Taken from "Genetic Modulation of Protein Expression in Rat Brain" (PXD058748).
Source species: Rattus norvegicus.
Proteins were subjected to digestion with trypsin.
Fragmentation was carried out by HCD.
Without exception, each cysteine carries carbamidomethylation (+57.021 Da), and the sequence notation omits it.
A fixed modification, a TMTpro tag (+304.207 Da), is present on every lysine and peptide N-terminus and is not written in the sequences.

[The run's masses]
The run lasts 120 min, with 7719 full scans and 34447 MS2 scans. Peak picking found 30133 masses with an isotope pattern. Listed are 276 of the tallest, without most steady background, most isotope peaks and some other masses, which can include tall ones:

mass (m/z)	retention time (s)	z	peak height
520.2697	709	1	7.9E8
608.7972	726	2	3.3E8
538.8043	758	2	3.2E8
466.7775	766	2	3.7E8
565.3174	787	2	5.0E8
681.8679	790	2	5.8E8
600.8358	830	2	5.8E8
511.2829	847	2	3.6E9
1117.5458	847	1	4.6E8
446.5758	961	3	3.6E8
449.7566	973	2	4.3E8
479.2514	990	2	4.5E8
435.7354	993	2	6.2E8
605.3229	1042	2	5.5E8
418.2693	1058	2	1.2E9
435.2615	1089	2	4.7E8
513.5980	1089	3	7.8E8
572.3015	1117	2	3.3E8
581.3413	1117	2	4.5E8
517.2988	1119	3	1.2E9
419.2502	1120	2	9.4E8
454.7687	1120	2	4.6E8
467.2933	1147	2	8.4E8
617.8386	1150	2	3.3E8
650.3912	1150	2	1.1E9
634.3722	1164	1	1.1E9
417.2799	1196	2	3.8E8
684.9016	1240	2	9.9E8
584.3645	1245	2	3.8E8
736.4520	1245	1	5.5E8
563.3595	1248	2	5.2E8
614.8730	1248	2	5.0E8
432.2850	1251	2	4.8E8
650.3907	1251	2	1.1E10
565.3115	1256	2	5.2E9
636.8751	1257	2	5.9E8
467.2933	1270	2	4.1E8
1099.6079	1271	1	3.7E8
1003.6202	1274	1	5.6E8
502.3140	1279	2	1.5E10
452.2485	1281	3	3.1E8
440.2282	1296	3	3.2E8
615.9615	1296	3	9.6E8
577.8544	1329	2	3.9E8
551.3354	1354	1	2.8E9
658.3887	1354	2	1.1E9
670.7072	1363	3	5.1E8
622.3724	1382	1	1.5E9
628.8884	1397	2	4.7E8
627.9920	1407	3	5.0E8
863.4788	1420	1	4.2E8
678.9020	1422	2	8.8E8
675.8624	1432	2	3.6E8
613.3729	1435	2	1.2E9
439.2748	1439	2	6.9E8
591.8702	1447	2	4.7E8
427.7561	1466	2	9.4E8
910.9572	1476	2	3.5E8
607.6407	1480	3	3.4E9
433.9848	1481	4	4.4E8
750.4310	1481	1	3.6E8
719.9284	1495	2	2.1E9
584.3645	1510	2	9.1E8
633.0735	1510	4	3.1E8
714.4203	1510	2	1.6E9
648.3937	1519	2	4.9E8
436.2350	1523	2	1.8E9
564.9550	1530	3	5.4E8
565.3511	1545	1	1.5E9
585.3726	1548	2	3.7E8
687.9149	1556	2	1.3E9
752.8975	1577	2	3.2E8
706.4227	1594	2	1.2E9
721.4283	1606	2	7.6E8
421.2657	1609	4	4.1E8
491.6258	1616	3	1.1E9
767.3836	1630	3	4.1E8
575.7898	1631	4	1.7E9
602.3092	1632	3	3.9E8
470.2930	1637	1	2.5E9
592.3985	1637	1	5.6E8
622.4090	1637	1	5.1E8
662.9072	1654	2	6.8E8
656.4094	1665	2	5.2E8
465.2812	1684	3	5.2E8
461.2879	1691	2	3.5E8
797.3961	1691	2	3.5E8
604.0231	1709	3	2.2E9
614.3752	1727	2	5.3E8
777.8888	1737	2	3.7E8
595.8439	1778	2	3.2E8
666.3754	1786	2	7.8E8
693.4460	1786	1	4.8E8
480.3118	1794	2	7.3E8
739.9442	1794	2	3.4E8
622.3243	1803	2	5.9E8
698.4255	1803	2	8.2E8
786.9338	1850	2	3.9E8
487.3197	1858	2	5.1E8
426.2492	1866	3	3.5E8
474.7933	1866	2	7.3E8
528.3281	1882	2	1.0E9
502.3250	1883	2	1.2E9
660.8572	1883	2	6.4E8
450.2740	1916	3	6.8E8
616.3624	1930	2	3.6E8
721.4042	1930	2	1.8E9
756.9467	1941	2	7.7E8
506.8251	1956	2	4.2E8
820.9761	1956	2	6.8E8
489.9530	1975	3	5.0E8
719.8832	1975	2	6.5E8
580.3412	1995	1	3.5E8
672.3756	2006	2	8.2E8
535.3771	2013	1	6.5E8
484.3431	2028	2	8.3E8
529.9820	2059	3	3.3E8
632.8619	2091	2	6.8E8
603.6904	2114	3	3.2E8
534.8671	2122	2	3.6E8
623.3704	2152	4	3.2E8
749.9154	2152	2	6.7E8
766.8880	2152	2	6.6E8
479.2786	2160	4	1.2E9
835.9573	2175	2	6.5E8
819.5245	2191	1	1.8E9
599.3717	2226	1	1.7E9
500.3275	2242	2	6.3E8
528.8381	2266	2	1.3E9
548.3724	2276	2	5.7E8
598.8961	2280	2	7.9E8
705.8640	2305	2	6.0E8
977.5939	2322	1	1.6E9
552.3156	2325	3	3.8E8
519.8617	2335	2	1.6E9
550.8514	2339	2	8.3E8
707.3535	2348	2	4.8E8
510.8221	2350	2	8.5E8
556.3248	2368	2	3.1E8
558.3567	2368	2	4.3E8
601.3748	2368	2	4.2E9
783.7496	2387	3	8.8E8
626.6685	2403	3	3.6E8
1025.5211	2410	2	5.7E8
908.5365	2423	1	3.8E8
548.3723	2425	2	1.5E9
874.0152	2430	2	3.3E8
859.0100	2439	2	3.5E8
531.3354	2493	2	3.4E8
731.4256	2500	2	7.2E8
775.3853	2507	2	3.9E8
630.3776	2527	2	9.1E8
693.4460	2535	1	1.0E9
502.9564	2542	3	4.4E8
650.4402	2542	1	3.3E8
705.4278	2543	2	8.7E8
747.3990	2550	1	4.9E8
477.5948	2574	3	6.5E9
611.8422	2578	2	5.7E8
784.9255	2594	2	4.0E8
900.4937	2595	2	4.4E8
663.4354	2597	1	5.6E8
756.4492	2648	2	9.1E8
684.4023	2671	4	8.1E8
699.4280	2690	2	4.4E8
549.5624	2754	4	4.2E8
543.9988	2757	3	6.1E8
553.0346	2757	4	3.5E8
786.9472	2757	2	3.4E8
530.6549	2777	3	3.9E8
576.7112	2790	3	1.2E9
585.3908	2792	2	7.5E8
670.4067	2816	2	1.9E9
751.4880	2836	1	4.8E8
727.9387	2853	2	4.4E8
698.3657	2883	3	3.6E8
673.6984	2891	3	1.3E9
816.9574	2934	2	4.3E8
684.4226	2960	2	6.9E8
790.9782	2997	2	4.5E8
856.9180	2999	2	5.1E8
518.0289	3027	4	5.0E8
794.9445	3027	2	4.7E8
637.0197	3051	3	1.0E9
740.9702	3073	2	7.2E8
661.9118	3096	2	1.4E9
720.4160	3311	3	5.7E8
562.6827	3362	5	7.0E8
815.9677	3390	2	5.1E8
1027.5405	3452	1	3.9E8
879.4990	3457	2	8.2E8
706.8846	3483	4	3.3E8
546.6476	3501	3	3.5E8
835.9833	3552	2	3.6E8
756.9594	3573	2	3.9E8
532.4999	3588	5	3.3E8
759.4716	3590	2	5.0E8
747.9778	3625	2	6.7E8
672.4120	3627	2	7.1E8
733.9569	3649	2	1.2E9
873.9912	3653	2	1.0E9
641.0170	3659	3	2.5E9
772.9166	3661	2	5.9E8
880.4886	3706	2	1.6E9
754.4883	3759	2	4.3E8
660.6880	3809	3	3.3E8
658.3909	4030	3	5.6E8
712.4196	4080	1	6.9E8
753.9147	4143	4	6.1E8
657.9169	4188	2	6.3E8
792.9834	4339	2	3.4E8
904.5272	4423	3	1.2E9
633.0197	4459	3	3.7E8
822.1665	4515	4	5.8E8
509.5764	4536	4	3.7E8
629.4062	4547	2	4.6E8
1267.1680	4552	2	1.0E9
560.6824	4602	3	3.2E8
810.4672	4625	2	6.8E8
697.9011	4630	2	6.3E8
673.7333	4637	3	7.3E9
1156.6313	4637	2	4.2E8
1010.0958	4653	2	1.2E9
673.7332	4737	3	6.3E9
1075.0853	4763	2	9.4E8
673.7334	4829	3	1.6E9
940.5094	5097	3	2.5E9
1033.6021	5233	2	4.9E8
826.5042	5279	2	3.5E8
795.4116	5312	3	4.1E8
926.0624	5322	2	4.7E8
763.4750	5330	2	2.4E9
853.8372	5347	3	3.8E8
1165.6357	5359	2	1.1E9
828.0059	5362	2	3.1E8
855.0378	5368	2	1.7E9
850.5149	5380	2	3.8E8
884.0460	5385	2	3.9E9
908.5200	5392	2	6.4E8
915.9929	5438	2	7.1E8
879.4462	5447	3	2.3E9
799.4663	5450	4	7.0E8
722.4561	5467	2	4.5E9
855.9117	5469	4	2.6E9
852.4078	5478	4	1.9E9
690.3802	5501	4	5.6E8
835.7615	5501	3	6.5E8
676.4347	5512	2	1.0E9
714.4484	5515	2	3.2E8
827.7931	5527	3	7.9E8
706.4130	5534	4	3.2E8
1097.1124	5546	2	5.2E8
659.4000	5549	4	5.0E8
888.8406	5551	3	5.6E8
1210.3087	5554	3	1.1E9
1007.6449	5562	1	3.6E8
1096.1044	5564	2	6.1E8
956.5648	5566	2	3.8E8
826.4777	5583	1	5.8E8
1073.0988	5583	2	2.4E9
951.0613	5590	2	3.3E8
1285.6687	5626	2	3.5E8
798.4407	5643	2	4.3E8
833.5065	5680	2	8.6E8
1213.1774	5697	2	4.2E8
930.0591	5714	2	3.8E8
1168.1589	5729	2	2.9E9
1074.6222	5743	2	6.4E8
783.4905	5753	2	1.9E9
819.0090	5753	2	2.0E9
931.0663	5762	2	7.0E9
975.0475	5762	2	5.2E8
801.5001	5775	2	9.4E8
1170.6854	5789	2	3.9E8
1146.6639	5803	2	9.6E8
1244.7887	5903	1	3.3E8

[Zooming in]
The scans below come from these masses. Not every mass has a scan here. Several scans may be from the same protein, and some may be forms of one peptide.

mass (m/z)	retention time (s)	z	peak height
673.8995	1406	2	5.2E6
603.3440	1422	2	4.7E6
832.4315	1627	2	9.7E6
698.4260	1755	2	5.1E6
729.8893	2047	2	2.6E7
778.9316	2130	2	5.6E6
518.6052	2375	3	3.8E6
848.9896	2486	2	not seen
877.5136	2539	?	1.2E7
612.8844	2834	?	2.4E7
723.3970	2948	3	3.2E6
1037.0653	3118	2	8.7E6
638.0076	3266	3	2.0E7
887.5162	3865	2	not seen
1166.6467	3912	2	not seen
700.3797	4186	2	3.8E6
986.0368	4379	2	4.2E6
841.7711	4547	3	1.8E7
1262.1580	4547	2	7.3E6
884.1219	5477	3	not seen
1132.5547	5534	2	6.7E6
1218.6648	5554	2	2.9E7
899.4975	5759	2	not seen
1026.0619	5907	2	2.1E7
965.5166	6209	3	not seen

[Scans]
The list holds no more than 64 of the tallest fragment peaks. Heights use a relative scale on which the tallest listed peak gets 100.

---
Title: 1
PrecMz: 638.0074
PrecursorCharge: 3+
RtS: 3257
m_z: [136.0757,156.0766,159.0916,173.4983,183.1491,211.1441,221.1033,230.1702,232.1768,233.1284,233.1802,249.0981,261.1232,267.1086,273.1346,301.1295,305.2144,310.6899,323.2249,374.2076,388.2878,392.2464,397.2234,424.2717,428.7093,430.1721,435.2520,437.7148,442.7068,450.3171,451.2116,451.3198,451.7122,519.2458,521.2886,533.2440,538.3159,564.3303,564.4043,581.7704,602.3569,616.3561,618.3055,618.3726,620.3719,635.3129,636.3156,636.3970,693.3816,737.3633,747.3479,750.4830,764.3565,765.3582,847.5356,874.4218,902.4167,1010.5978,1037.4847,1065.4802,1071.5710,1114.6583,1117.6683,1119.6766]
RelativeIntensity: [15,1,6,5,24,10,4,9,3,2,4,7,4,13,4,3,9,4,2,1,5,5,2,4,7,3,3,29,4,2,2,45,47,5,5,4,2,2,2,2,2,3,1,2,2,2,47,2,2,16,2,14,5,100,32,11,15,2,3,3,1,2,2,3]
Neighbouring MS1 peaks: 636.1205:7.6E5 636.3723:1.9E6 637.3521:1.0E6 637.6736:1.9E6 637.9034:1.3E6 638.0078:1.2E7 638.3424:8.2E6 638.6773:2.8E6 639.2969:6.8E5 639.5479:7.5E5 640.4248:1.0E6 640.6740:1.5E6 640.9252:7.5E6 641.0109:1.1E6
Peak identities:
y1	451.3198
y3	750.4830
y4	847.5356
y4^2	424.2717
y5	1010.5978
b1	392.2464
b2	521.2886
b3	636.3156
b4	765.3582
b5	902.4167
b5^2	451.7122
b6	1065.4802
b6^2	533.2440
b7^2	581.7704
y2-NH3	620.3719
y2-NH3^2	310.6899
b3-H2O	618.3055
b4-H2O	747.3479
b5-H2O^2	442.7068
a4	737.3633
a5	874.4218
a6	1037.4847
int. PL-CO	183.1491
int. PL	211.1441
int. YP-CO	233.1284
int. EH-H2O	249.0981
int. YP	261.1232
int. EH	267.1086
int. HY-CO	273.1346
int. HY	301.1295
int. YPL	374.2076
int. PLW	397.2234
int. EHY	430.1721
Imm-Y	136.0757
Imm-W	159.0916
cleaved tag	305.2144
Possible identities:
- SEDEHYPLWK (prob. 99%)

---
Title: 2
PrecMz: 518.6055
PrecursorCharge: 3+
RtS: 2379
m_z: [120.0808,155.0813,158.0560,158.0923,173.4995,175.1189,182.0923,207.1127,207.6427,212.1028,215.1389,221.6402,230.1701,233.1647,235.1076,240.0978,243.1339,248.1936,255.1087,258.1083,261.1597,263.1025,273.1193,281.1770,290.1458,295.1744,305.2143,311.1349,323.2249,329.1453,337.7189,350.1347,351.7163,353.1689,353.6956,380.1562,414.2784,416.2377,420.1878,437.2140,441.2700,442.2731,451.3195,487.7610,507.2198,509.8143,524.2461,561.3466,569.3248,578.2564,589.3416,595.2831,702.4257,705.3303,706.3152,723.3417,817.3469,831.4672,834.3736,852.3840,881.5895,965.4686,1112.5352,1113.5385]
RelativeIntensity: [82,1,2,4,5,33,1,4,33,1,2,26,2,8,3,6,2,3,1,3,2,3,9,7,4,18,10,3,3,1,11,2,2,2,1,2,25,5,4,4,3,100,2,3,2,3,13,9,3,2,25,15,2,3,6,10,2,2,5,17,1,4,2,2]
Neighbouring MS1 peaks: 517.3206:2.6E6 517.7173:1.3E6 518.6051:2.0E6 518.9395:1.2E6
Peak identities:
y1	175.1189
y2	290.1458
y3	437.2140
y4	524.2461
y5	595.2831
y6	723.3417
y7	852.3840
y8	965.4686
y9	1112.5352
b1	442.2731
b1^2	221.6402
b2	589.3416
b2^2	295.1744
b3	702.4257
b3^2	351.7163
b4	831.4672
b4^2	416.2377
y1-NH3	158.0923
y2-NH3	273.1193
y3-NH3	420.1878
y4-NH3	507.2198
y5-NH3	578.2564
y6-H2O	705.3303
y6-NH3	706.3152
y6-H2O^2	353.1689
y7-H2O	834.3736
a1	414.2784
a2	561.3466
int. SF-CO	207.1127
int. IE-CO	215.1389
int. FI-CO	233.1647
int. SF	235.1076
int. EQ-H2O	240.0978
int. IE	243.1339
int. EQ	258.1083
int. FI	261.1597
int. FD	263.1025
int. EQA-H2O	311.1349
int. EQA	329.1453
int. SFD	350.1347
Imm-F	120.0808
cleaved tag	305.2143
Possible identities:
- HFIEQASFDR (prob. 99%)

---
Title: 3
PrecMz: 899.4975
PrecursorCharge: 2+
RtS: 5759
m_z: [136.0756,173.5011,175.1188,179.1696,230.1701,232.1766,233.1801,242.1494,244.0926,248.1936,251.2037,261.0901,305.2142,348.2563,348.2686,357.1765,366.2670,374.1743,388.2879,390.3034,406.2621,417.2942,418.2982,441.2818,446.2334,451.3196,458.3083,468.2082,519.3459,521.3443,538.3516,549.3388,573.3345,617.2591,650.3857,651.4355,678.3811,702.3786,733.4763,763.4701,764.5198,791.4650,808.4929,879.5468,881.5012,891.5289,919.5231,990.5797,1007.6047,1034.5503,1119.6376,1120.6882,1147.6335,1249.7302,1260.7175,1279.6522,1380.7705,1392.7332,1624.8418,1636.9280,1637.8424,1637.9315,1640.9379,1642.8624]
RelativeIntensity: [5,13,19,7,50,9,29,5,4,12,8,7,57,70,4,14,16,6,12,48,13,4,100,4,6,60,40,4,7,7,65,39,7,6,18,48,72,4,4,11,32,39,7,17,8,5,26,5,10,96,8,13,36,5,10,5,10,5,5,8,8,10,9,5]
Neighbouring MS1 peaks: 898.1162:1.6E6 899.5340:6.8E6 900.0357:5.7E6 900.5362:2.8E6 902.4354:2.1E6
Peak identities:
y1	175.1188
y4	458.3083
y5	573.3345
y6	702.3786
y11	1279.6522
y12	1392.7332
b1	406.2621
b2	519.3459
b4	733.4763
y4-NH3	441.2818
Imm-Y	136.0756
cleaved tag	305.2142
Possible identities:
- TILTYAEEDLGLR (prob. 90%)
Further peaks fit a co-eluting peptide: IMELQDILSK (2+, m/z 899.53): y1 451.3196, y2 538.3516, b2 549.3388, y3 651.4355, b3 678.3811, y4 764.5198, b4 791.4650, y5 879.5468, b5 919.5231, y6 1007.6047, b6 1034.5503, y7 1120.6882, b7 1147.6335, y8 1249.7302, b8 1260.7175, y9 1380.7705

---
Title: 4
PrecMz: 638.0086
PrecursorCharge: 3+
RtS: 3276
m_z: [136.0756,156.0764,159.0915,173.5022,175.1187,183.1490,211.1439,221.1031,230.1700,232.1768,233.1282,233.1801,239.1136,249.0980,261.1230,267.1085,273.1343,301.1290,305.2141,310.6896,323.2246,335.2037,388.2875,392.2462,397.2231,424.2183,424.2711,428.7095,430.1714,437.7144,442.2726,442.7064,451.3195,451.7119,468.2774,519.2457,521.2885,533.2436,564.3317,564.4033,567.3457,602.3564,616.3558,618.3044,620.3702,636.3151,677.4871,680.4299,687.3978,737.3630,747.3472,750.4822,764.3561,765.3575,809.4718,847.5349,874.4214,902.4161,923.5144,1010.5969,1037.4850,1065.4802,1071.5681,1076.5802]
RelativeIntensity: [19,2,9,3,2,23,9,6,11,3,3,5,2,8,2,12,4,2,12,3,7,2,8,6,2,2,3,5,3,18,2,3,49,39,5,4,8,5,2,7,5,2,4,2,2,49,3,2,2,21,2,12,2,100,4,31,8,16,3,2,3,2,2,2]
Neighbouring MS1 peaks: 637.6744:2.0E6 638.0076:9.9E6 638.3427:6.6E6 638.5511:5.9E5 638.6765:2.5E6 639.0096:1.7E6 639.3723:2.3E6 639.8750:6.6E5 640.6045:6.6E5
The same precursor as scan 1 and at about the same time. Shared peaks include that scan's b5^2, b6, b6^2, y1, y3, y4, y4^2 and y5.
Peak identities:
y1	451.3195
y3	750.4822
y4	847.5349
y4^2	424.2711
y5	1010.5969
b1	392.2462
b2	521.2885
b3	636.3151
b4	765.3575
b5	902.4161
b5^2	451.7119
b6	1065.4802
b6^2	533.2436
y2-NH3	620.3702
y2-NH3^2	310.6896
b3-H2O	618.3044
b4-H2O	747.3472
b5-H2O^2	442.7064
a4	737.3630
a5	874.4214
a6	1037.4850
int. PL-CO	183.1490
int. PL	211.1439
int. YP-CO	233.1282
int. EH-CO	239.1136
int. EH-H2O	249.0980
int. YP	261.1230
int. EH	267.1085
int. HY-CO	273.1343
int. HY	301.1290
int. PLW	397.2231
int. EHY	430.1714
Imm-Y	136.0756
Imm-W	159.0915
cleaved tag	305.2141
Possible identities:
- SEDEHYPLWK (prob. 99%)

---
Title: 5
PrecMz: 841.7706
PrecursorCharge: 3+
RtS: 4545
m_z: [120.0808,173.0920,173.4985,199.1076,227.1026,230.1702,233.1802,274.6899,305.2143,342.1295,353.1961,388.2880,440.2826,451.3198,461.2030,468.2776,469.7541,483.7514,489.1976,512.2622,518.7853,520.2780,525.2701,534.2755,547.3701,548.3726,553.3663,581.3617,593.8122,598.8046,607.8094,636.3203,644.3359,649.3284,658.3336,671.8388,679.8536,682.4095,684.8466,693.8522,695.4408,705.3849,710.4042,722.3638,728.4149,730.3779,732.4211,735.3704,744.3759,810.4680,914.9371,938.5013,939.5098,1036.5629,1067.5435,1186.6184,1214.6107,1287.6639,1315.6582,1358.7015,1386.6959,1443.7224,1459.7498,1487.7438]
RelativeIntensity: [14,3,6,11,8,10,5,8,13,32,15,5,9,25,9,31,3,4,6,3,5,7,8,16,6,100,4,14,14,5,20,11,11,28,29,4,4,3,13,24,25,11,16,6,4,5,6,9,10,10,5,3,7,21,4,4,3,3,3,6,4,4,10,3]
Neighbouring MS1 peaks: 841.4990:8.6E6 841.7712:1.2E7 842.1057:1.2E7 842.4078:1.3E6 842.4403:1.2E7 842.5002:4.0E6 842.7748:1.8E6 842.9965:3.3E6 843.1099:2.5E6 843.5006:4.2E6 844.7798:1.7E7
Peak identities:
y1	451.3198
y2	548.3726
y2^2	274.6899
y3	695.4408
y4	810.4680
y5	939.5098
y6	1036.5629
y6^2	518.7853
b3	705.3849
b3^2	353.1961
b6^2	483.7514
b7	1067.5435
b7^2	534.2755
b8	1214.6107
b8^2	607.8094
b9	1315.6582
b9^2	658.3336
b10	1386.6959
b10^2	693.8522
b11	1487.7438
b11^2	744.3759
b14^2	914.9371
b7-H2O^2	525.2701
b8-H2O^2	598.8046
b9-H2O^2	649.3284
b10-H2O^2	684.8466
b11-H2O^2	735.3704
a8	1186.6184
a9	1287.6639
a10	1358.7015
a11	1459.7498
int. TA	173.0920
int. TP	199.1076
int. PE	227.1026
int. PED	342.1295
int. PEDF	489.1976
Imm-F	120.0808
cleaved tag	305.2143
Possible identities:
- REDGGFTFTATPEDFPK (prob. 99%)

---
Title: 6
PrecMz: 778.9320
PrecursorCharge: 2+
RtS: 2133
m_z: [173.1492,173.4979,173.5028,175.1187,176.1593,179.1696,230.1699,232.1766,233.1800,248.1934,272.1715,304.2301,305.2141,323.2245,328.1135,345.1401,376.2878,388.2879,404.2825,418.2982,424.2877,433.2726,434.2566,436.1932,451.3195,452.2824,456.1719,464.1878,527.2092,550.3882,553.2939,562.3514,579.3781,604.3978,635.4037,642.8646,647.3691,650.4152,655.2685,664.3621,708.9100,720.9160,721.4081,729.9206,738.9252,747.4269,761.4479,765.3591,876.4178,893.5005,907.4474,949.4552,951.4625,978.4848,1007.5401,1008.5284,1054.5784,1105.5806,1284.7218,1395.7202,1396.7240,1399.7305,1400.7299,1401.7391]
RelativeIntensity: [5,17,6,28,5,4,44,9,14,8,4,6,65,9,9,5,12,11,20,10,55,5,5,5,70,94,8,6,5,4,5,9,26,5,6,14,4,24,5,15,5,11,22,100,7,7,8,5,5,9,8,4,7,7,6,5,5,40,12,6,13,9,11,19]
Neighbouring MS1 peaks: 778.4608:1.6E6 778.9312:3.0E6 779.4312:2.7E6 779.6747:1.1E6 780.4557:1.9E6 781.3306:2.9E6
Peak identities:
y1	451.3195
y2	579.3781
y3	650.4152
y5	893.5005
y6	1008.5284
y7	1105.5806
y7^2	553.2939
b1	452.2824
b3	664.3621
b5	907.4474
b6	978.4848
y2-NH3	562.3514
y4-NH3	761.4479
a1	424.2877
int. PDD	328.1135
int. PDDQ	456.1719
int. PDDQA	527.2092
int. PDDQAQ	655.2685
cleaved tag	305.2141
Possible identities:
- FPDDQAQK (prob. 99%)

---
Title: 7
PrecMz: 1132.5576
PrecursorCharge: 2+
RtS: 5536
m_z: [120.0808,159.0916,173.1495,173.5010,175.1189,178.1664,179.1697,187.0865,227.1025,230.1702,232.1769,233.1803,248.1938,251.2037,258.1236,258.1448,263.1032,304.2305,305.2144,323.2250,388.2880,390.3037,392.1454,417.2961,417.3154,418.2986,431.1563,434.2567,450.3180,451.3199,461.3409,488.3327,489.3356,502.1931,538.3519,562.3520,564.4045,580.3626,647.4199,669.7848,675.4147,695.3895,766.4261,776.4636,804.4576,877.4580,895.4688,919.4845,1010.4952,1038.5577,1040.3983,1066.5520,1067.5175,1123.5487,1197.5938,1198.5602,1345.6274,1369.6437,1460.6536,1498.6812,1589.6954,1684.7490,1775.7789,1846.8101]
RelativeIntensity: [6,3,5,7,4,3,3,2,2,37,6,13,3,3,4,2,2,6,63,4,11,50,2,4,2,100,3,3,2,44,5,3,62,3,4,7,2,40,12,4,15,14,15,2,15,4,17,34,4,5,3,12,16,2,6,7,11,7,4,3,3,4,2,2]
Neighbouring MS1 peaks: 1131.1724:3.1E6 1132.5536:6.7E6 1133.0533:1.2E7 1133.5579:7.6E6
Peak identities:
y1	451.3199
y2	580.3626
y3	695.3895
y4	766.4261
y5	895.4688
y6	1010.4952
y7	1067.5175
y8	1198.5602
y9	1345.6274
y10	1460.6536
y11	1589.6954
y12	1775.7789
y13	1846.8101
b1	418.2986
b2	489.3356
b3	675.4147
b4	804.4576
b5	919.4845
b6	1066.5520
b7	1197.5938
b9	1369.6437
b10	1498.6812
b12	1684.7490
y2-H2O	562.3520
y5-H2O	877.4580
a1	390.3037
a2	461.3409
a3	647.4199
a4	776.4636
a6	1038.5577
precursor-H2O^2	1123.5487
int. AW	258.1236
int. DF	263.1032
int. EDF	392.1454
int. WED	431.1563
int. AWED	502.1931
Imm-F	120.0808
Imm-W	159.0916
cleaved tag	305.2144
Possible identities:
- IAWEDFMGDEADEK (prob. 99%)

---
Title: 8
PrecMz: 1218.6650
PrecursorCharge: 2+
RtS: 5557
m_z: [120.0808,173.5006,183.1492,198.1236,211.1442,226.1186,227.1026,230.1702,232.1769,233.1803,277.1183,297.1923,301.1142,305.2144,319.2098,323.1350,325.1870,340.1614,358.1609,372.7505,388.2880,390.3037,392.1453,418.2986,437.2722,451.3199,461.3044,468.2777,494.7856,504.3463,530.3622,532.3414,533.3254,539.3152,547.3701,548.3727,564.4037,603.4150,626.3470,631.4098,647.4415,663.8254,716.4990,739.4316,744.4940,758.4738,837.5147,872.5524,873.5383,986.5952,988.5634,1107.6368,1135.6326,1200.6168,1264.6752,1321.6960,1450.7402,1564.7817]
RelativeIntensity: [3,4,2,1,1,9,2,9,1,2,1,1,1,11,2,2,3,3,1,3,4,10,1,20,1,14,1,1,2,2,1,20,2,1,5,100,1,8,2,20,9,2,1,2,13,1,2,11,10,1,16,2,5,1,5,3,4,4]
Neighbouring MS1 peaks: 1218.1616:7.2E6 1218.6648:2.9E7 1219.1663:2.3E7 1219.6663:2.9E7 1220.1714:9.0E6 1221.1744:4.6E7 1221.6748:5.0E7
Peak identities:
y1	451.3199
y2	548.3727
y3	647.4415
y5	872.5524
y6	986.5952
b1	418.2986
b2	532.3414
b3	631.4098
b4	744.4940
b5	873.5383
b6	988.5634
b7	1135.6326
b8	1264.6752
b9	1321.6960
b10	1450.7402
b11	1564.7817
y2-H2O	530.3622
y4-NH3	758.4738
a1	390.3037
a2	504.3463
a3	603.4150
a4	716.4990
a7	1107.6368
int. PQ-CO	198.1236
int. PQ	226.1186
int. FE	277.1183
int. GEN	301.1142
int. PQV	325.1870
int. NPQ	340.1614
int. LED	358.1609
int. EDF	392.1453
Imm-F	120.0808
cleaved tag	305.2144
Possible identities:
- INVLEDFEGENPQVPK (prob. 99%)

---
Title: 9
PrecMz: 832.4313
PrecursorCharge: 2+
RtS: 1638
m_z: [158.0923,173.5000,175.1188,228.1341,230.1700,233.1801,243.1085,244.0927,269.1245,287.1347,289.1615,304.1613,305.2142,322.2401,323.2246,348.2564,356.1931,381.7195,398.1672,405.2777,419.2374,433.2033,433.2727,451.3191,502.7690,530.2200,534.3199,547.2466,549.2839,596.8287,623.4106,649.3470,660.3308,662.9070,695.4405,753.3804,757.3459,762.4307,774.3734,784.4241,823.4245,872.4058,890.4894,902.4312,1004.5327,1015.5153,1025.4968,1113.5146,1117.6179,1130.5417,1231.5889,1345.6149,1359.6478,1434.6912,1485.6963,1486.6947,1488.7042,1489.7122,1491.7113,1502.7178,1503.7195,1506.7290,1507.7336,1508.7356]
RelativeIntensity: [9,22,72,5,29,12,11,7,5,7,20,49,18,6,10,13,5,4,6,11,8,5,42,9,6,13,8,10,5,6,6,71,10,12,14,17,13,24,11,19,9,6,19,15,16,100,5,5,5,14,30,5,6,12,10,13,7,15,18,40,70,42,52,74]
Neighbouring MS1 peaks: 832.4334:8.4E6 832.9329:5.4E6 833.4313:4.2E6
Peak identities:
y1	175.1188
y2	304.1613
y3	433.2033
y4	547.2466
y5	660.3308
y6	774.3734
y7	902.4312
y8	1015.5153
y9	1130.5417
y10	1231.5889
b1	433.2727
b2	534.3199
b3	649.3470
b4	762.4307
b5	890.4894
b6	1004.5327
b7	1117.6179
y1-NH3	158.0923
y2-NH3	287.1347
y4-NH3	530.2200
y6-NH3	757.3459
y9-NH3	1113.5146
a1	405.2777
precursor-H2O^2	823.4245
int. NL	228.1341
int. QN	243.1085
int. NE	244.0927
int. IQN	356.1931
cleaved tag	305.2142
Possible identities:
- QTDIQNLNEER (prob. 99%)

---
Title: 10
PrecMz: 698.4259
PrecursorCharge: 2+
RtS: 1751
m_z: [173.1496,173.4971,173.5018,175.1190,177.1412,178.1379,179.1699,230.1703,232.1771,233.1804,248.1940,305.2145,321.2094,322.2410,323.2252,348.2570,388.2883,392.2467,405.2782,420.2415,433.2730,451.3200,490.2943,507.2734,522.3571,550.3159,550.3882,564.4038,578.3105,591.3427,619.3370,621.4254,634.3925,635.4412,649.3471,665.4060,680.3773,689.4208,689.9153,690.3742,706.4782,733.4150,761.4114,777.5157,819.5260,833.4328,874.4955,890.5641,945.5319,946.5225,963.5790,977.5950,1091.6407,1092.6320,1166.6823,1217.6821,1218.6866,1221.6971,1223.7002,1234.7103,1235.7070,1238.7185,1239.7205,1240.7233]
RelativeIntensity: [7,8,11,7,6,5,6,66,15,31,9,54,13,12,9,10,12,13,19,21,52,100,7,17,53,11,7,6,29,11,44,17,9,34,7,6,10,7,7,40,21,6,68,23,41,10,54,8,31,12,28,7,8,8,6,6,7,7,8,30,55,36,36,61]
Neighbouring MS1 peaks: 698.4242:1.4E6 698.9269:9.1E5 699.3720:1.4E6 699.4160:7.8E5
Peak identities:
y1	451.3200
y2	522.3571
y3	635.4412
y4	706.4782
y5	777.5157
y7	963.5790
b1	433.2730
b2	490.2943
b3	619.3370
b4	690.3742
b5	761.4114
b6	874.4955
b7	945.5319
a1	405.2782
a3	591.3427
a5	733.4150
precursor-H2O^2	689.4208
precursor-NH3^2	689.9153
cleaved tag	305.2145
Possible identities:
- QGEAALAK (prob. 99%)

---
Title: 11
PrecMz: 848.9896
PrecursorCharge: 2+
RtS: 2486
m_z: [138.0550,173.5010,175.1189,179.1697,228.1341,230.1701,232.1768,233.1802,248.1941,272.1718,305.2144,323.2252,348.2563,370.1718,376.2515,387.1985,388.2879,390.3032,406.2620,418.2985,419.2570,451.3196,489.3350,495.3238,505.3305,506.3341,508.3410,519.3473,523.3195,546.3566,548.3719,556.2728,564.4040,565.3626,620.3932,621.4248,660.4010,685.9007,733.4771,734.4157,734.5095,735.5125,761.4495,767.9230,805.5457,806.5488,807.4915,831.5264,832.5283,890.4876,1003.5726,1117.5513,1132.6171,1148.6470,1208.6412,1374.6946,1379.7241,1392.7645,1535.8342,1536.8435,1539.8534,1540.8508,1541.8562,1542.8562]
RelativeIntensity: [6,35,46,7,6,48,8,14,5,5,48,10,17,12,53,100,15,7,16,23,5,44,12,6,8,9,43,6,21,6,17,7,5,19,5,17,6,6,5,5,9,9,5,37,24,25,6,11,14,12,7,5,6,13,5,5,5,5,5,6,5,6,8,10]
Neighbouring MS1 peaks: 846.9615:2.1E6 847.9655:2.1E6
Peak identities:
y1	451.3196
y2	565.3626
y4	807.4915
y8	1208.6412
b1	376.2515
b2	489.3350
b3	546.3566
b4	660.4010
b5	761.4495
b6	890.4876
b7	1003.5726
b8	1132.6171
a1	348.2563
cleaved tag	305.2144
Possible identities:
- AIGNTELENK (prob. 99%)

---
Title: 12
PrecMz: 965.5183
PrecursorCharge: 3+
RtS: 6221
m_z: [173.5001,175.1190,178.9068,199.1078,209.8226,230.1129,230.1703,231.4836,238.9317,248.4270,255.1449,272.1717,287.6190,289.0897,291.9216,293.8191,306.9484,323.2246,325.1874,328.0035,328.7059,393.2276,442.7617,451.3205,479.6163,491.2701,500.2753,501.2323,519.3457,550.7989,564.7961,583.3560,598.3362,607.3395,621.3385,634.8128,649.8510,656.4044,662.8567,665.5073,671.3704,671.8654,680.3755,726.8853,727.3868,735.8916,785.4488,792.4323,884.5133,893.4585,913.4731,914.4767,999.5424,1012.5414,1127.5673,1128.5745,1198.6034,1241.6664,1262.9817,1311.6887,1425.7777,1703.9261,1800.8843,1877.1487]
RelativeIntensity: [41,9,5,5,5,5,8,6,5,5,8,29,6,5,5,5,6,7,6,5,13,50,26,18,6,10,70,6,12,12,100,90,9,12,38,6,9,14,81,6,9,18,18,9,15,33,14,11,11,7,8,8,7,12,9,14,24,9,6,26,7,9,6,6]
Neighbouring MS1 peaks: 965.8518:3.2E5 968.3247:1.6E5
Peak identities:
y1	175.1190
y2	272.1717
y5	583.3560
y8	913.4731
y9	1012.5414
y10	1127.5673
y11	1198.6034
y12	1311.6887
b2	519.3457
b3	656.4044
b3^2	328.7059
b4	785.4488
b4^2	393.2276
b5	884.5133
b5^2	442.7617
b6	999.5424
b6^2	500.2753
b7	1128.5745
b7^2	564.7961
b8	1241.6664
b8^2	621.3385
b9^2	671.8654
b10^2	735.8916
b11^2	792.4323
y2-NH3	255.1449
y6-H2O	680.3755
b6-H2O^2	491.2701
b9-H2O^2	662.8567
b10-H2O^2	726.8853
int. PT	199.1078
int. TQ	230.1129
b10-H2O^2 isotope	727.3868
y8 isotope	914.4767
Possible identities:
- ITHEVDELTQIIADVSQDPTLPR (prob. 99%)

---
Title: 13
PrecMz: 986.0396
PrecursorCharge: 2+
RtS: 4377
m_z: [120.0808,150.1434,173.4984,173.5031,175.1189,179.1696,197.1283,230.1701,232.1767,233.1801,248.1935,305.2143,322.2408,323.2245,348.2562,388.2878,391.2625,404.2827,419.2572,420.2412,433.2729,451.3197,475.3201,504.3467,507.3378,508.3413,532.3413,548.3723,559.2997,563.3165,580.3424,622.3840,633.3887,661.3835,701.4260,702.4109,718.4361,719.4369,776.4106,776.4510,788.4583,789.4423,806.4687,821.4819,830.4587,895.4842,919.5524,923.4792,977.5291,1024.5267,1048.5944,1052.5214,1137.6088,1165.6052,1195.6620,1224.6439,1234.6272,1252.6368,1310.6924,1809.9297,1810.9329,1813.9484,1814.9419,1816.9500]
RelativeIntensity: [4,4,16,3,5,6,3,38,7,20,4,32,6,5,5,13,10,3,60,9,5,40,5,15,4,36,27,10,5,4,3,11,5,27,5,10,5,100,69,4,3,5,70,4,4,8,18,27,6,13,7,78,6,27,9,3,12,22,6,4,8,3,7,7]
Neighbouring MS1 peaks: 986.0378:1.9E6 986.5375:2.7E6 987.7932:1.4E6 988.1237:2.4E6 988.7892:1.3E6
Peak identities:
y1	451.3197
y2	508.3413
y3	622.3840
y4	719.4369
y5	806.4687
y6	919.5524
y7	1048.5944
y8	1195.6620
y9	1310.6924
b1	419.2572
b2	532.3413
b3	661.3835
b4	776.4106
b5	923.4792
b6	1052.5214
b7	1165.6052
b8	1252.6368
y4-H2O	701.4260
y4-NH3	702.4109
y5-H2O	788.4583
y5-NH3	789.4423
b8-H2O	1234.6272
a1	391.2625
a2	504.3467
a3	633.3887
a5	895.4842
a6	1024.5267
a7	1137.6088
a8	1224.6439
precursor-NH3^2	977.5291
Imm-F	120.0808
cleaved tag	305.2143
Possible identities:
- NLEDFEISPNGK (prob. 99%)

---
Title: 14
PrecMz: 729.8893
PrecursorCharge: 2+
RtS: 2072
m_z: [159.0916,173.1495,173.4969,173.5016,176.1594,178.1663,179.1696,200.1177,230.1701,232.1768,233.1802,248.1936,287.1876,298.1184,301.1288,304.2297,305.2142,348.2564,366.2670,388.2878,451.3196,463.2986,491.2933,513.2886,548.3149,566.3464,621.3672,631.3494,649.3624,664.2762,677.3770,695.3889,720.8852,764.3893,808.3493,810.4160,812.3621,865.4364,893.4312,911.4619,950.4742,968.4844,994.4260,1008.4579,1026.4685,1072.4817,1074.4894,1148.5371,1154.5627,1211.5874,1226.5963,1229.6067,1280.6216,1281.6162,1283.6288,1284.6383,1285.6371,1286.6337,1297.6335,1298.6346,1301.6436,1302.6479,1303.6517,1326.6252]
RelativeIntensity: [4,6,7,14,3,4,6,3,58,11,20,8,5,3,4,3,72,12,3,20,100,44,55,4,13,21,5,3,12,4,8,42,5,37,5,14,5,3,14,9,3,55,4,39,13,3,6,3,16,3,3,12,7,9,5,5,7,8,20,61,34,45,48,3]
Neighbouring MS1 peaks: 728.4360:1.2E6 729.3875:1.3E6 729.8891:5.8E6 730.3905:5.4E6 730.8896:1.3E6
Peak identities:
y1	451.3196
y2	566.3464
y3	695.3889
y4	810.4160
y5	911.4619
y6	968.4844
b1	491.2933
b2	548.3149
b3	649.3624
b4	764.3893
b5	893.4312
b6	1008.4579
y3-H2O	677.3770
y6-H2O	950.4742
b3-H2O	631.3494
a1	463.2986
a3	621.3672
a5	865.4364
precursor-H2O^2	720.8852
Imm-W	159.0916
cleaved tag	305.2142
Possible identities:
- WGTDEDK (prob. 99%)

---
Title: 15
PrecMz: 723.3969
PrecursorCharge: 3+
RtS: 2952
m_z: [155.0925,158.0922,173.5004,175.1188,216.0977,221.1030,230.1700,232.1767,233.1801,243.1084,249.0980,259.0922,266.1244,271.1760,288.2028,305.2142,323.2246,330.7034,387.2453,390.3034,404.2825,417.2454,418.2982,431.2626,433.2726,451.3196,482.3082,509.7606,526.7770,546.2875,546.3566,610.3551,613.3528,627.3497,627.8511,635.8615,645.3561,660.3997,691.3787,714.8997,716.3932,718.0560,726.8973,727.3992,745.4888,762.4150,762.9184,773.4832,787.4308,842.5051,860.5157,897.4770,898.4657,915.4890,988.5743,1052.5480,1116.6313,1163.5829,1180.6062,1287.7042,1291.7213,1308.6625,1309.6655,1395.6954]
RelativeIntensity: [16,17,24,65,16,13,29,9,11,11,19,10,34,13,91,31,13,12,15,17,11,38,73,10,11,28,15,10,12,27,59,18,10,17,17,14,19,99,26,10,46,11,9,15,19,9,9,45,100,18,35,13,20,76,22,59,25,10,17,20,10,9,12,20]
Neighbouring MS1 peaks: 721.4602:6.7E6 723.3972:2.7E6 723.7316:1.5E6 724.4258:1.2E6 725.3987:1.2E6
Peak identities:
y1	175.1188
y2	288.2028
y3	417.2454
y4	546.2875
y5	645.3561
y6	716.3932
y7	787.4308
y8	915.4890
y9	1052.5480
y9^2	526.7770
y10	1180.6062
y11	1308.6625
y12	1395.6954
b1	418.2982
b2	546.3566
b3	660.3997
b4	773.4832
b5	860.5157
b6	988.5743
b7	1116.6313
b8^2	627.3497
b9^2	691.3787
b10^2	726.8973
b11^2	762.4150
y1-NH3	158.0922
y2-NH3	271.1760
y8-H2O	897.4770
y8-NH3	898.4657
y10-NH3	1163.5829
b5-H2O	842.5051
a1	390.3034
a4	745.4888
int. SQ	216.0977
int. QN	243.1084
int. EE	259.0922
int. QH	266.1244
cleaved tag	305.2142
b8^2 isotope	627.8511
b10^2 isotope	727.3992
b11^2 isotope	762.9184
y11 isotope	1309.6655
Possible identities:
- LQNLSQQHQAAVEELR (prob. 99%)

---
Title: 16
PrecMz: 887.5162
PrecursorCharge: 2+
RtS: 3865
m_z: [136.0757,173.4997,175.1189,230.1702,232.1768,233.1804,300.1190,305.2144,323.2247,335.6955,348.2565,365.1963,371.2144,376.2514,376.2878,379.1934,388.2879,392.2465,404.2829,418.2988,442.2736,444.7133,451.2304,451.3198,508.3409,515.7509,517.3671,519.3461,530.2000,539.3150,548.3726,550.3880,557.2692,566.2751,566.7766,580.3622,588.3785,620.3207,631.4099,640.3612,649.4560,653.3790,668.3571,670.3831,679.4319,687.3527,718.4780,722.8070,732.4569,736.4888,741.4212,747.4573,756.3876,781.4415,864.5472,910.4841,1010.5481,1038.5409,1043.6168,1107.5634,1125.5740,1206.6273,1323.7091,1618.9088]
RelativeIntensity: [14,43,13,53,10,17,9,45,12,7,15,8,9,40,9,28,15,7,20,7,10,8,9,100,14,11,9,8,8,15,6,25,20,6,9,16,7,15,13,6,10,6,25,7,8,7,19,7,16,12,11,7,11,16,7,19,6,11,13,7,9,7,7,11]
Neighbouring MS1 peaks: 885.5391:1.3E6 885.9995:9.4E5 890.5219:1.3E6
Peak identities:
y1	451.3198
y2	550.3880
y3	649.4560
y4	736.4888
y5	864.5472
b1	376.2514
b2	539.3150
b3	668.3571
b4	781.4415
b5	910.4841
b6	1038.5409
b7	1125.5740
b9	1323.7091
y4-H2O	718.4780
b7-H2O	1107.5634
b8-H2O	1206.6273
a1	348.2565
a3	640.3612
a6	1010.5481
Imm-Y	136.0757
cleaved tag	305.2144
Possible identities:
- AYELEQSVVK (prob. 99%)

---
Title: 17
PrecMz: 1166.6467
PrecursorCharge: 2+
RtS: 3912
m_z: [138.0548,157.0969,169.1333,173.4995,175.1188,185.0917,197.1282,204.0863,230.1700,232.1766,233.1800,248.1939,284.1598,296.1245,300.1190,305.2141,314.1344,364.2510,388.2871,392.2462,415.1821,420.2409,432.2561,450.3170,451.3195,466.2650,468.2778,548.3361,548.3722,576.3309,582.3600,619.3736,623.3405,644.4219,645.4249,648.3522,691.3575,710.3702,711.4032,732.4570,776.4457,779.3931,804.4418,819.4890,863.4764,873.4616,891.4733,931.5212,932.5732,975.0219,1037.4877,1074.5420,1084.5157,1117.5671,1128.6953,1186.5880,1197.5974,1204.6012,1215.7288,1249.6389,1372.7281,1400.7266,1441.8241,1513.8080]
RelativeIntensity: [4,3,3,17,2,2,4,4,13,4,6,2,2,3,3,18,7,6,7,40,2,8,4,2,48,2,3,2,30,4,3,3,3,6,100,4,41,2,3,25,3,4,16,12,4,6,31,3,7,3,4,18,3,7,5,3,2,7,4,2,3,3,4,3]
Peak identities:
y1	451.3195
y2	548.3722
y3	645.4249
y4	732.4570
y5	819.4890
y6	932.5732
y8	1128.6953
y9	1215.7288
y11	1441.8241
b1	392.2462
b3	576.3309
b4	691.3575
b5	804.4418
b6	891.4733
b8	1117.5671
b9	1204.6012
b11	1400.7266
b12	1513.8080
b6-H2O	873.4616
b9-H2O	1186.5880
a1	364.2510
a3	548.3361
a5	776.4457
a6	863.4764
a11	1372.7281
int. PS-CO	157.0969
int. PV-CO	169.1333
int. PS	185.0917
int. PV	197.1282
int. SPV	284.1598
int. SPE-H2O	296.1245
int. PSD	300.1190
int. SPE	314.1344
int. PESPVL	623.3405
cleaved tag	305.2141
Possible identities:
- SPSDLSPESPVLSSPPK (prob. 99%)

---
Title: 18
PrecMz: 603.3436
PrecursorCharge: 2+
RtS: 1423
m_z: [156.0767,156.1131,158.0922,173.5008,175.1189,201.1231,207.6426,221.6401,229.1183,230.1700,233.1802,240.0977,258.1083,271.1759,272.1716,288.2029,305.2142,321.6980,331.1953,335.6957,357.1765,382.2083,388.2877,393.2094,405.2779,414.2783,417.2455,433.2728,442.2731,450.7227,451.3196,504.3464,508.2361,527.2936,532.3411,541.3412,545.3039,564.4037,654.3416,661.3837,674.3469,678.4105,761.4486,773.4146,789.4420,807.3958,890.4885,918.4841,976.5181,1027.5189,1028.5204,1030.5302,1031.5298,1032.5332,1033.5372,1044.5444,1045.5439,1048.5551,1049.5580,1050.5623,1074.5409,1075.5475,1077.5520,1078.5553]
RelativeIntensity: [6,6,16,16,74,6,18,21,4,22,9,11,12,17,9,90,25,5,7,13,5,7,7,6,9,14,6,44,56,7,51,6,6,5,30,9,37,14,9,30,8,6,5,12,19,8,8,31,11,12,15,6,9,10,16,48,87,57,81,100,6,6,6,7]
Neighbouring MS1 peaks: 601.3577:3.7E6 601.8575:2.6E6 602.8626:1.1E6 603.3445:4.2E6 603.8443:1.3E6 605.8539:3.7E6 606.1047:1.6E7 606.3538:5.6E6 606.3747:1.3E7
Peak identities:
y1	175.1189
y2	288.2029
y3	417.2455
y4	545.3039
y5	674.3469
y6	773.4146
b1	433.2728
b2	532.3411
b3	661.3837
b4	789.4420
b5	918.4841
y1-NH3	158.0922
y2-NH3	271.1759
y4-H2O	527.2936
a1	405.2779
a2	504.3464
a4	761.4486
a5	890.4885
int. VEQ	357.1765
cleaved tag	305.2142
Possible identities:
- QVEQELR (prob. 90%)

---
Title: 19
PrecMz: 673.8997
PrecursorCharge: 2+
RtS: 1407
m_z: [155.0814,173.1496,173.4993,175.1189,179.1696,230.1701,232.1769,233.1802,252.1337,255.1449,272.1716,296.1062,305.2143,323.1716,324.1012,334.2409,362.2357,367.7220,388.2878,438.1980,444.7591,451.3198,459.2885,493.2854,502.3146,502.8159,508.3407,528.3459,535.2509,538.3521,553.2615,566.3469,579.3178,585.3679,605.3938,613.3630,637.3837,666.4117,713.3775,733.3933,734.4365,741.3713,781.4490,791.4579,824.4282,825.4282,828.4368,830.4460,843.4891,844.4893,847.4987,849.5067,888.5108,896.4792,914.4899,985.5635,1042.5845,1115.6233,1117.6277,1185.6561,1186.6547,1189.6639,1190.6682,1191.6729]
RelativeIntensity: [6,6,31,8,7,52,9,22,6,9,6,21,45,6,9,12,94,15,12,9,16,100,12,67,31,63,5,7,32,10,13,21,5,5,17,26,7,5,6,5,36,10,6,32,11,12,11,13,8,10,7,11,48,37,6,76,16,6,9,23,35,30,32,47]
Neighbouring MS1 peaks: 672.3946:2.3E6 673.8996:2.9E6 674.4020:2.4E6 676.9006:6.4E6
Peak identities:
y1	451.3198
y2	566.3469
y3	637.3837
y4	734.4365
y4^2	367.7220
y5	791.4579
y6	888.5108
y6^2	444.7591
y7	985.5635
y7^2	493.2854
b1	362.2357
b2	459.2885
b4	613.3630
b6	781.4490
b7	896.4792
a1	334.2409
a3	528.3459
a4	585.3679
int. PG	155.0814
int. PPG	252.1337
int. PGPA	323.1716
int. PGPAD	438.1980
int. PPGPAD	535.2509
cleaved tag	305.2143
Possible identities:
- GPPGPADK (prob. 99%)

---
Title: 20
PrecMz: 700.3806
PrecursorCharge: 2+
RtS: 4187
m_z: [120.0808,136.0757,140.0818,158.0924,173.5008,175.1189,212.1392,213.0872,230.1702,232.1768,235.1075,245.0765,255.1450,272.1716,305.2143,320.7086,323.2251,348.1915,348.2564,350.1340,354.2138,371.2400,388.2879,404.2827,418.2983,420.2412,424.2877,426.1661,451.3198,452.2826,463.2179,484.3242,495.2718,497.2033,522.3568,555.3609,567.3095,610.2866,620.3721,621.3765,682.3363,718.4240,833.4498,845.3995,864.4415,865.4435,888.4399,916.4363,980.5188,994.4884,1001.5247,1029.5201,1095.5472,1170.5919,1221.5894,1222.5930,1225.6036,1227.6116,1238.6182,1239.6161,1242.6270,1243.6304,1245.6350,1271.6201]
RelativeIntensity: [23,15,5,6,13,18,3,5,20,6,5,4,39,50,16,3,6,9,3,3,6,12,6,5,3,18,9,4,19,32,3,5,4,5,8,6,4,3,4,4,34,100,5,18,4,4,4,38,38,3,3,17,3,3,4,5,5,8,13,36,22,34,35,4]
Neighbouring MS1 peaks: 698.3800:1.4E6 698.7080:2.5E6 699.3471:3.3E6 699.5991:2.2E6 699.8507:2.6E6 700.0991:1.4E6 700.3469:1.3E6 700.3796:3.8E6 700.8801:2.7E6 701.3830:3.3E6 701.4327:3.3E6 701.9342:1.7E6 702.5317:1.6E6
Peak identities:
y1	175.1189
y2	272.1716
y3	371.2400
y4	484.3242
y5	555.3609
y6	718.4240
y7	833.4498
y8	980.5188
b1	420.2412
b2	567.3095
b3	682.3363
b4	845.3995
b5	916.4363
b6	1029.5201
y1-NH3	158.0924
y2-NH3	255.1450
y3-NH3	354.2138
a5	888.4399
a6	1001.5247
int. YA	235.1075
int. YAL	348.1915
int. DYA	350.1340
int. FDY	426.1661
int. DYAL	463.2179
int. FDYA	497.2033
Imm-F	120.0808
Imm-Y	136.0757
cleaved tag	305.2143
Possible identities:
- DFDYALVPR (prob. 99%)

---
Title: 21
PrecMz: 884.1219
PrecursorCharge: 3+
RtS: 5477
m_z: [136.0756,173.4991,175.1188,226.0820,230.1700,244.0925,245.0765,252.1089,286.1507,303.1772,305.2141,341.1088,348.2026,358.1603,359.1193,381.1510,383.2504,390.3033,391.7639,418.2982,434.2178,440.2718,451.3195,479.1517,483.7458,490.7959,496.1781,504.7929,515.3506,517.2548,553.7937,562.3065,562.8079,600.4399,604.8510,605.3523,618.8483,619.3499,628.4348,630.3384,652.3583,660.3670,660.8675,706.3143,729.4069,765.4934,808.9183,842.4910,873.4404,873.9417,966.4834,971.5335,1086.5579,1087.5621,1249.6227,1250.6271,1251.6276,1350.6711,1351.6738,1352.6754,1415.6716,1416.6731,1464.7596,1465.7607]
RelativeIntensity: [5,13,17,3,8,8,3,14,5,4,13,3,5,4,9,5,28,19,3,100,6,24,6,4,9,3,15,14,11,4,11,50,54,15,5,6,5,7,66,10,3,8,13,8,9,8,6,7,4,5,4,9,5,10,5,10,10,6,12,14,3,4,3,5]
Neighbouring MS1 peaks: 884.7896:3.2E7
Peak identities:
y1	175.1188
y2	303.1772
y3	434.2178
b1	418.2982
b2	515.3506
b3	628.4348
b4	765.4934
b4^2	383.2504
b5^2	440.2718
b6^2	504.7929
b7^2	562.3065
b8^2	618.8483
y2-NH3	286.1507
y4-CH4SO	517.2548
y5-CH4SO	630.3384
y6-CH4SO	729.4069
y7-CH4SO	842.4910
y8-CH4SO	971.5335
y9-CH4SO	1086.5579
y10-CH4SO	1249.6227
y11-CH4SO	1350.6711
b7-NH3^2	553.7937
b9-H2O^2	660.3670
a1	390.3033
a3	600.4399
int. NE-H2O	226.0820
int. NE	244.0925
int. ED	245.0765
int. HN	252.1089
int. NED-H2O	341.1088
int. PIH	348.2026
int. EDI	358.1603
int. NED	359.1193
int. HNE	381.1510
int. HNED	496.1781
int. PIHNED	706.3143
Imm-Y	136.0756
cleaved tag	305.2141
b7^2 isotope	562.8079
b8^2 isotope	619.3499
b9-H2O^2 isotope	660.8675
Possible identities:
- IPIHNEDITYDELVLM(ox)MQR (prob. 95%)

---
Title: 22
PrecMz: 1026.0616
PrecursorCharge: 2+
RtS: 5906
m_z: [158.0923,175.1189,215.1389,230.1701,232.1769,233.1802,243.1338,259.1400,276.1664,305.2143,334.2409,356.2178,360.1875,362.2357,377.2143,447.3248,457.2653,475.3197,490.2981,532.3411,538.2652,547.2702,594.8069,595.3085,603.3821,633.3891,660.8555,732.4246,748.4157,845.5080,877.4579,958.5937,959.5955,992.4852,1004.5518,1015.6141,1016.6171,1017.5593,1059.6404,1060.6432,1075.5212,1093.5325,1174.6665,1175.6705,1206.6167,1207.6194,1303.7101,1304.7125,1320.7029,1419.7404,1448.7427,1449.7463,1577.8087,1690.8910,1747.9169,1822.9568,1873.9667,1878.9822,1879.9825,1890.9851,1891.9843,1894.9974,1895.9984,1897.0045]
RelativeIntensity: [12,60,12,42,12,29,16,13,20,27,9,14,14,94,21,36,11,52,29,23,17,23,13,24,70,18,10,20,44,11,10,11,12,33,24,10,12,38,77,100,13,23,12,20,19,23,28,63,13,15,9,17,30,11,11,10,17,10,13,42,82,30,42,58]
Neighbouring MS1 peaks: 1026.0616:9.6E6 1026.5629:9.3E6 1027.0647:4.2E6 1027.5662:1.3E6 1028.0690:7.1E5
Peak identities:
y1	175.1189
y2	276.1664
y3	377.2143
y4	490.2981
y5	603.3821
y6	732.4246
y7	845.5080
y8	958.5937
y9	1059.6404
y10	1174.6665
y11	1303.7101
b1	362.2357
b2	475.3197
b3	532.3411
b4	633.3891
b5	748.4157
b6	877.4579
b7	992.4852
b8	1093.5325
b9	1206.6167
b11	1448.7427
y1-NH3	158.0923
y2-NH3	259.1400
y3-NH3	360.1875
b8-H2O	1075.5212
a1	334.2409
a2	447.3248
int. TL	215.1389
int. IE	243.1338
int. LIE	356.2178
int. TLIE	457.2653
cleaved tag	305.2143
y8 isotope	959.5955
y9 isotope	1060.6432
b9 isotope	1207.6194
Possible identities:
- GLGTDEDTLIEILTTR (prob. 99%)

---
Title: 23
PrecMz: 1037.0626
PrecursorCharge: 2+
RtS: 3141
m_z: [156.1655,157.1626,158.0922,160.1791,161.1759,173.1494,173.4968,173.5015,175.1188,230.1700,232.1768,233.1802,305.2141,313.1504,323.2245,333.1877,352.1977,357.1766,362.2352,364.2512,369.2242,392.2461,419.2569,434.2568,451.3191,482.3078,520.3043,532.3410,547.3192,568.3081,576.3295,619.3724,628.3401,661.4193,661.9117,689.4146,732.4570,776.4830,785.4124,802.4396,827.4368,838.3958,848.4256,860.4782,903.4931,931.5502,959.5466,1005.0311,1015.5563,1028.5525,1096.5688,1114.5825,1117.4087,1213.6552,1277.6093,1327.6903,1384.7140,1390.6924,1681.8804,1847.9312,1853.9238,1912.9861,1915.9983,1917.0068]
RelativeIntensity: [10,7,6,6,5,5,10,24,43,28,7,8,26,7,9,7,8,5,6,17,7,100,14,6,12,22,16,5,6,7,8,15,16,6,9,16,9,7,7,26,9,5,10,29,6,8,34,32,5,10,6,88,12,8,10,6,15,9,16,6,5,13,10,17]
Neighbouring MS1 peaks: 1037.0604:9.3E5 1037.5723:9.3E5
Peak identities:
y1	175.1188
y3	333.1877
y5	547.3192
y8	802.4396
y9	903.4931
y11	1114.5825
y12	1213.6552
y13	1327.6903
y14	1384.7140
y17	1681.8804
b1	392.2461
b3	576.3295
b4	689.4146
b6	860.4782
b7	959.5466
y1-NH3	158.0922
y8-NH3	785.4124
y11-H2O	1096.5688
a1	364.2512
a4	661.4193
a7	931.5502
precursor-NH3^2	1028.5525
int. PNT	313.1504
int. TPAS	357.1766
int. PSLGNV	568.3081
cleaved tag	305.2141
Possible identities:
- SPSLGNVPNTPASTISAR (prob. 99%)

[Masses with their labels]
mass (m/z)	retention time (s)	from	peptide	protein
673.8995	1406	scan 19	GPPGPADK	Mtrex
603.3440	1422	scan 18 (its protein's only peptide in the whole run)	QVEQELR	Maco1 (rests on one peptide)
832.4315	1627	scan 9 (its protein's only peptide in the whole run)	QTDIQNLNEER	Mios (rests on one peptide)
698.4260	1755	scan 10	QGEAALAK	Slc25a27
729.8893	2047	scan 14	WGTDEDK	Anxa3
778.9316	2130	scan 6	FPDDQAQK	Golga4
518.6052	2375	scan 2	HFIEQASFDR	Nwd2
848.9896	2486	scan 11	AIGNTELENK	Mtrex
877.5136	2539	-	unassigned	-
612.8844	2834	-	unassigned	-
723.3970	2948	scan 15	LQNLSQQHQAAVEELR	Golga4
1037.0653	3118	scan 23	SPSLGNVPNTPASTISAR	Cep170b
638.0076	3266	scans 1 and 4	SEDEHYPLWK	Slc25a27
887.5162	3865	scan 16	AYELEQSVVK	Phka1
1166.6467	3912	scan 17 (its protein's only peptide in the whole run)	SPSDLSPESPVLSSPPK	Stmn3 (rests on one peptide)
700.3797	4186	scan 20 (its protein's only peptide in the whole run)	DFDYALVPR	Pnma3 (rests on one peptide)
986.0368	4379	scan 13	NLEDFEISPNGK	Nwd2
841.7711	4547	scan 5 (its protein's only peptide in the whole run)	REDGGFTFTATPEDFPK	Tbl2 (rests on one peptide)
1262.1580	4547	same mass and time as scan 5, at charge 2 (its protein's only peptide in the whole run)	REDGGFTFTATPEDFPK	Tbl2 (rests on one peptide)
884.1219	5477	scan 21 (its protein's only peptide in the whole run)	IPIHNEDITYDELVLM(ox)MQR	Tfg (rests on one peptide)
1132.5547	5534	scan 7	IAWEDFMGDEADEK	Cldnd1
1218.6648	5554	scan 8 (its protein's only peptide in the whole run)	INVLEDFEGENPQVPK	Efna3 (rests on one peptide)
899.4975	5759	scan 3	TILTYAEEDLGLR	Dock6
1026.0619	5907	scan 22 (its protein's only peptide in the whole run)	GLGTDEDTLIEILTTR	Anxa1 (rests on one peptide)
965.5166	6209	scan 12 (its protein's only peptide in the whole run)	ITHEVDELTQIIADVSQDPTLPR	Polr2i (rests on one peptide)

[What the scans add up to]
- Scans 1, 4 and 10: 2 peptides of Mitochondrial uncoupling protein 4 (Slc25a27, Q9EPH5). These scans cover residues 49-56 and 119-128 of its 365 residues.
- Scans 2 and 13: 2 peptides of NACHT and WD repeat domain containing 2 (Nwd2, A0A0G2JZT1). These scans cover residues 811-820 and 1538-1549 of its 1754 residues.
- Scans 6 and 15: 2 peptides of Golgin subfamily A member 4 (Golga4, Q5U4E6). These scans cover residues 677-692 and 2235-2242 of its 2259 residues.
- Scans 11 and 19: 2 peptides of Exosome RNA helicase MTR4 (Mtrex, A0A8I5ZXU0). These scans cover residues 36-43 and 1013-1022 of its 1109 residues.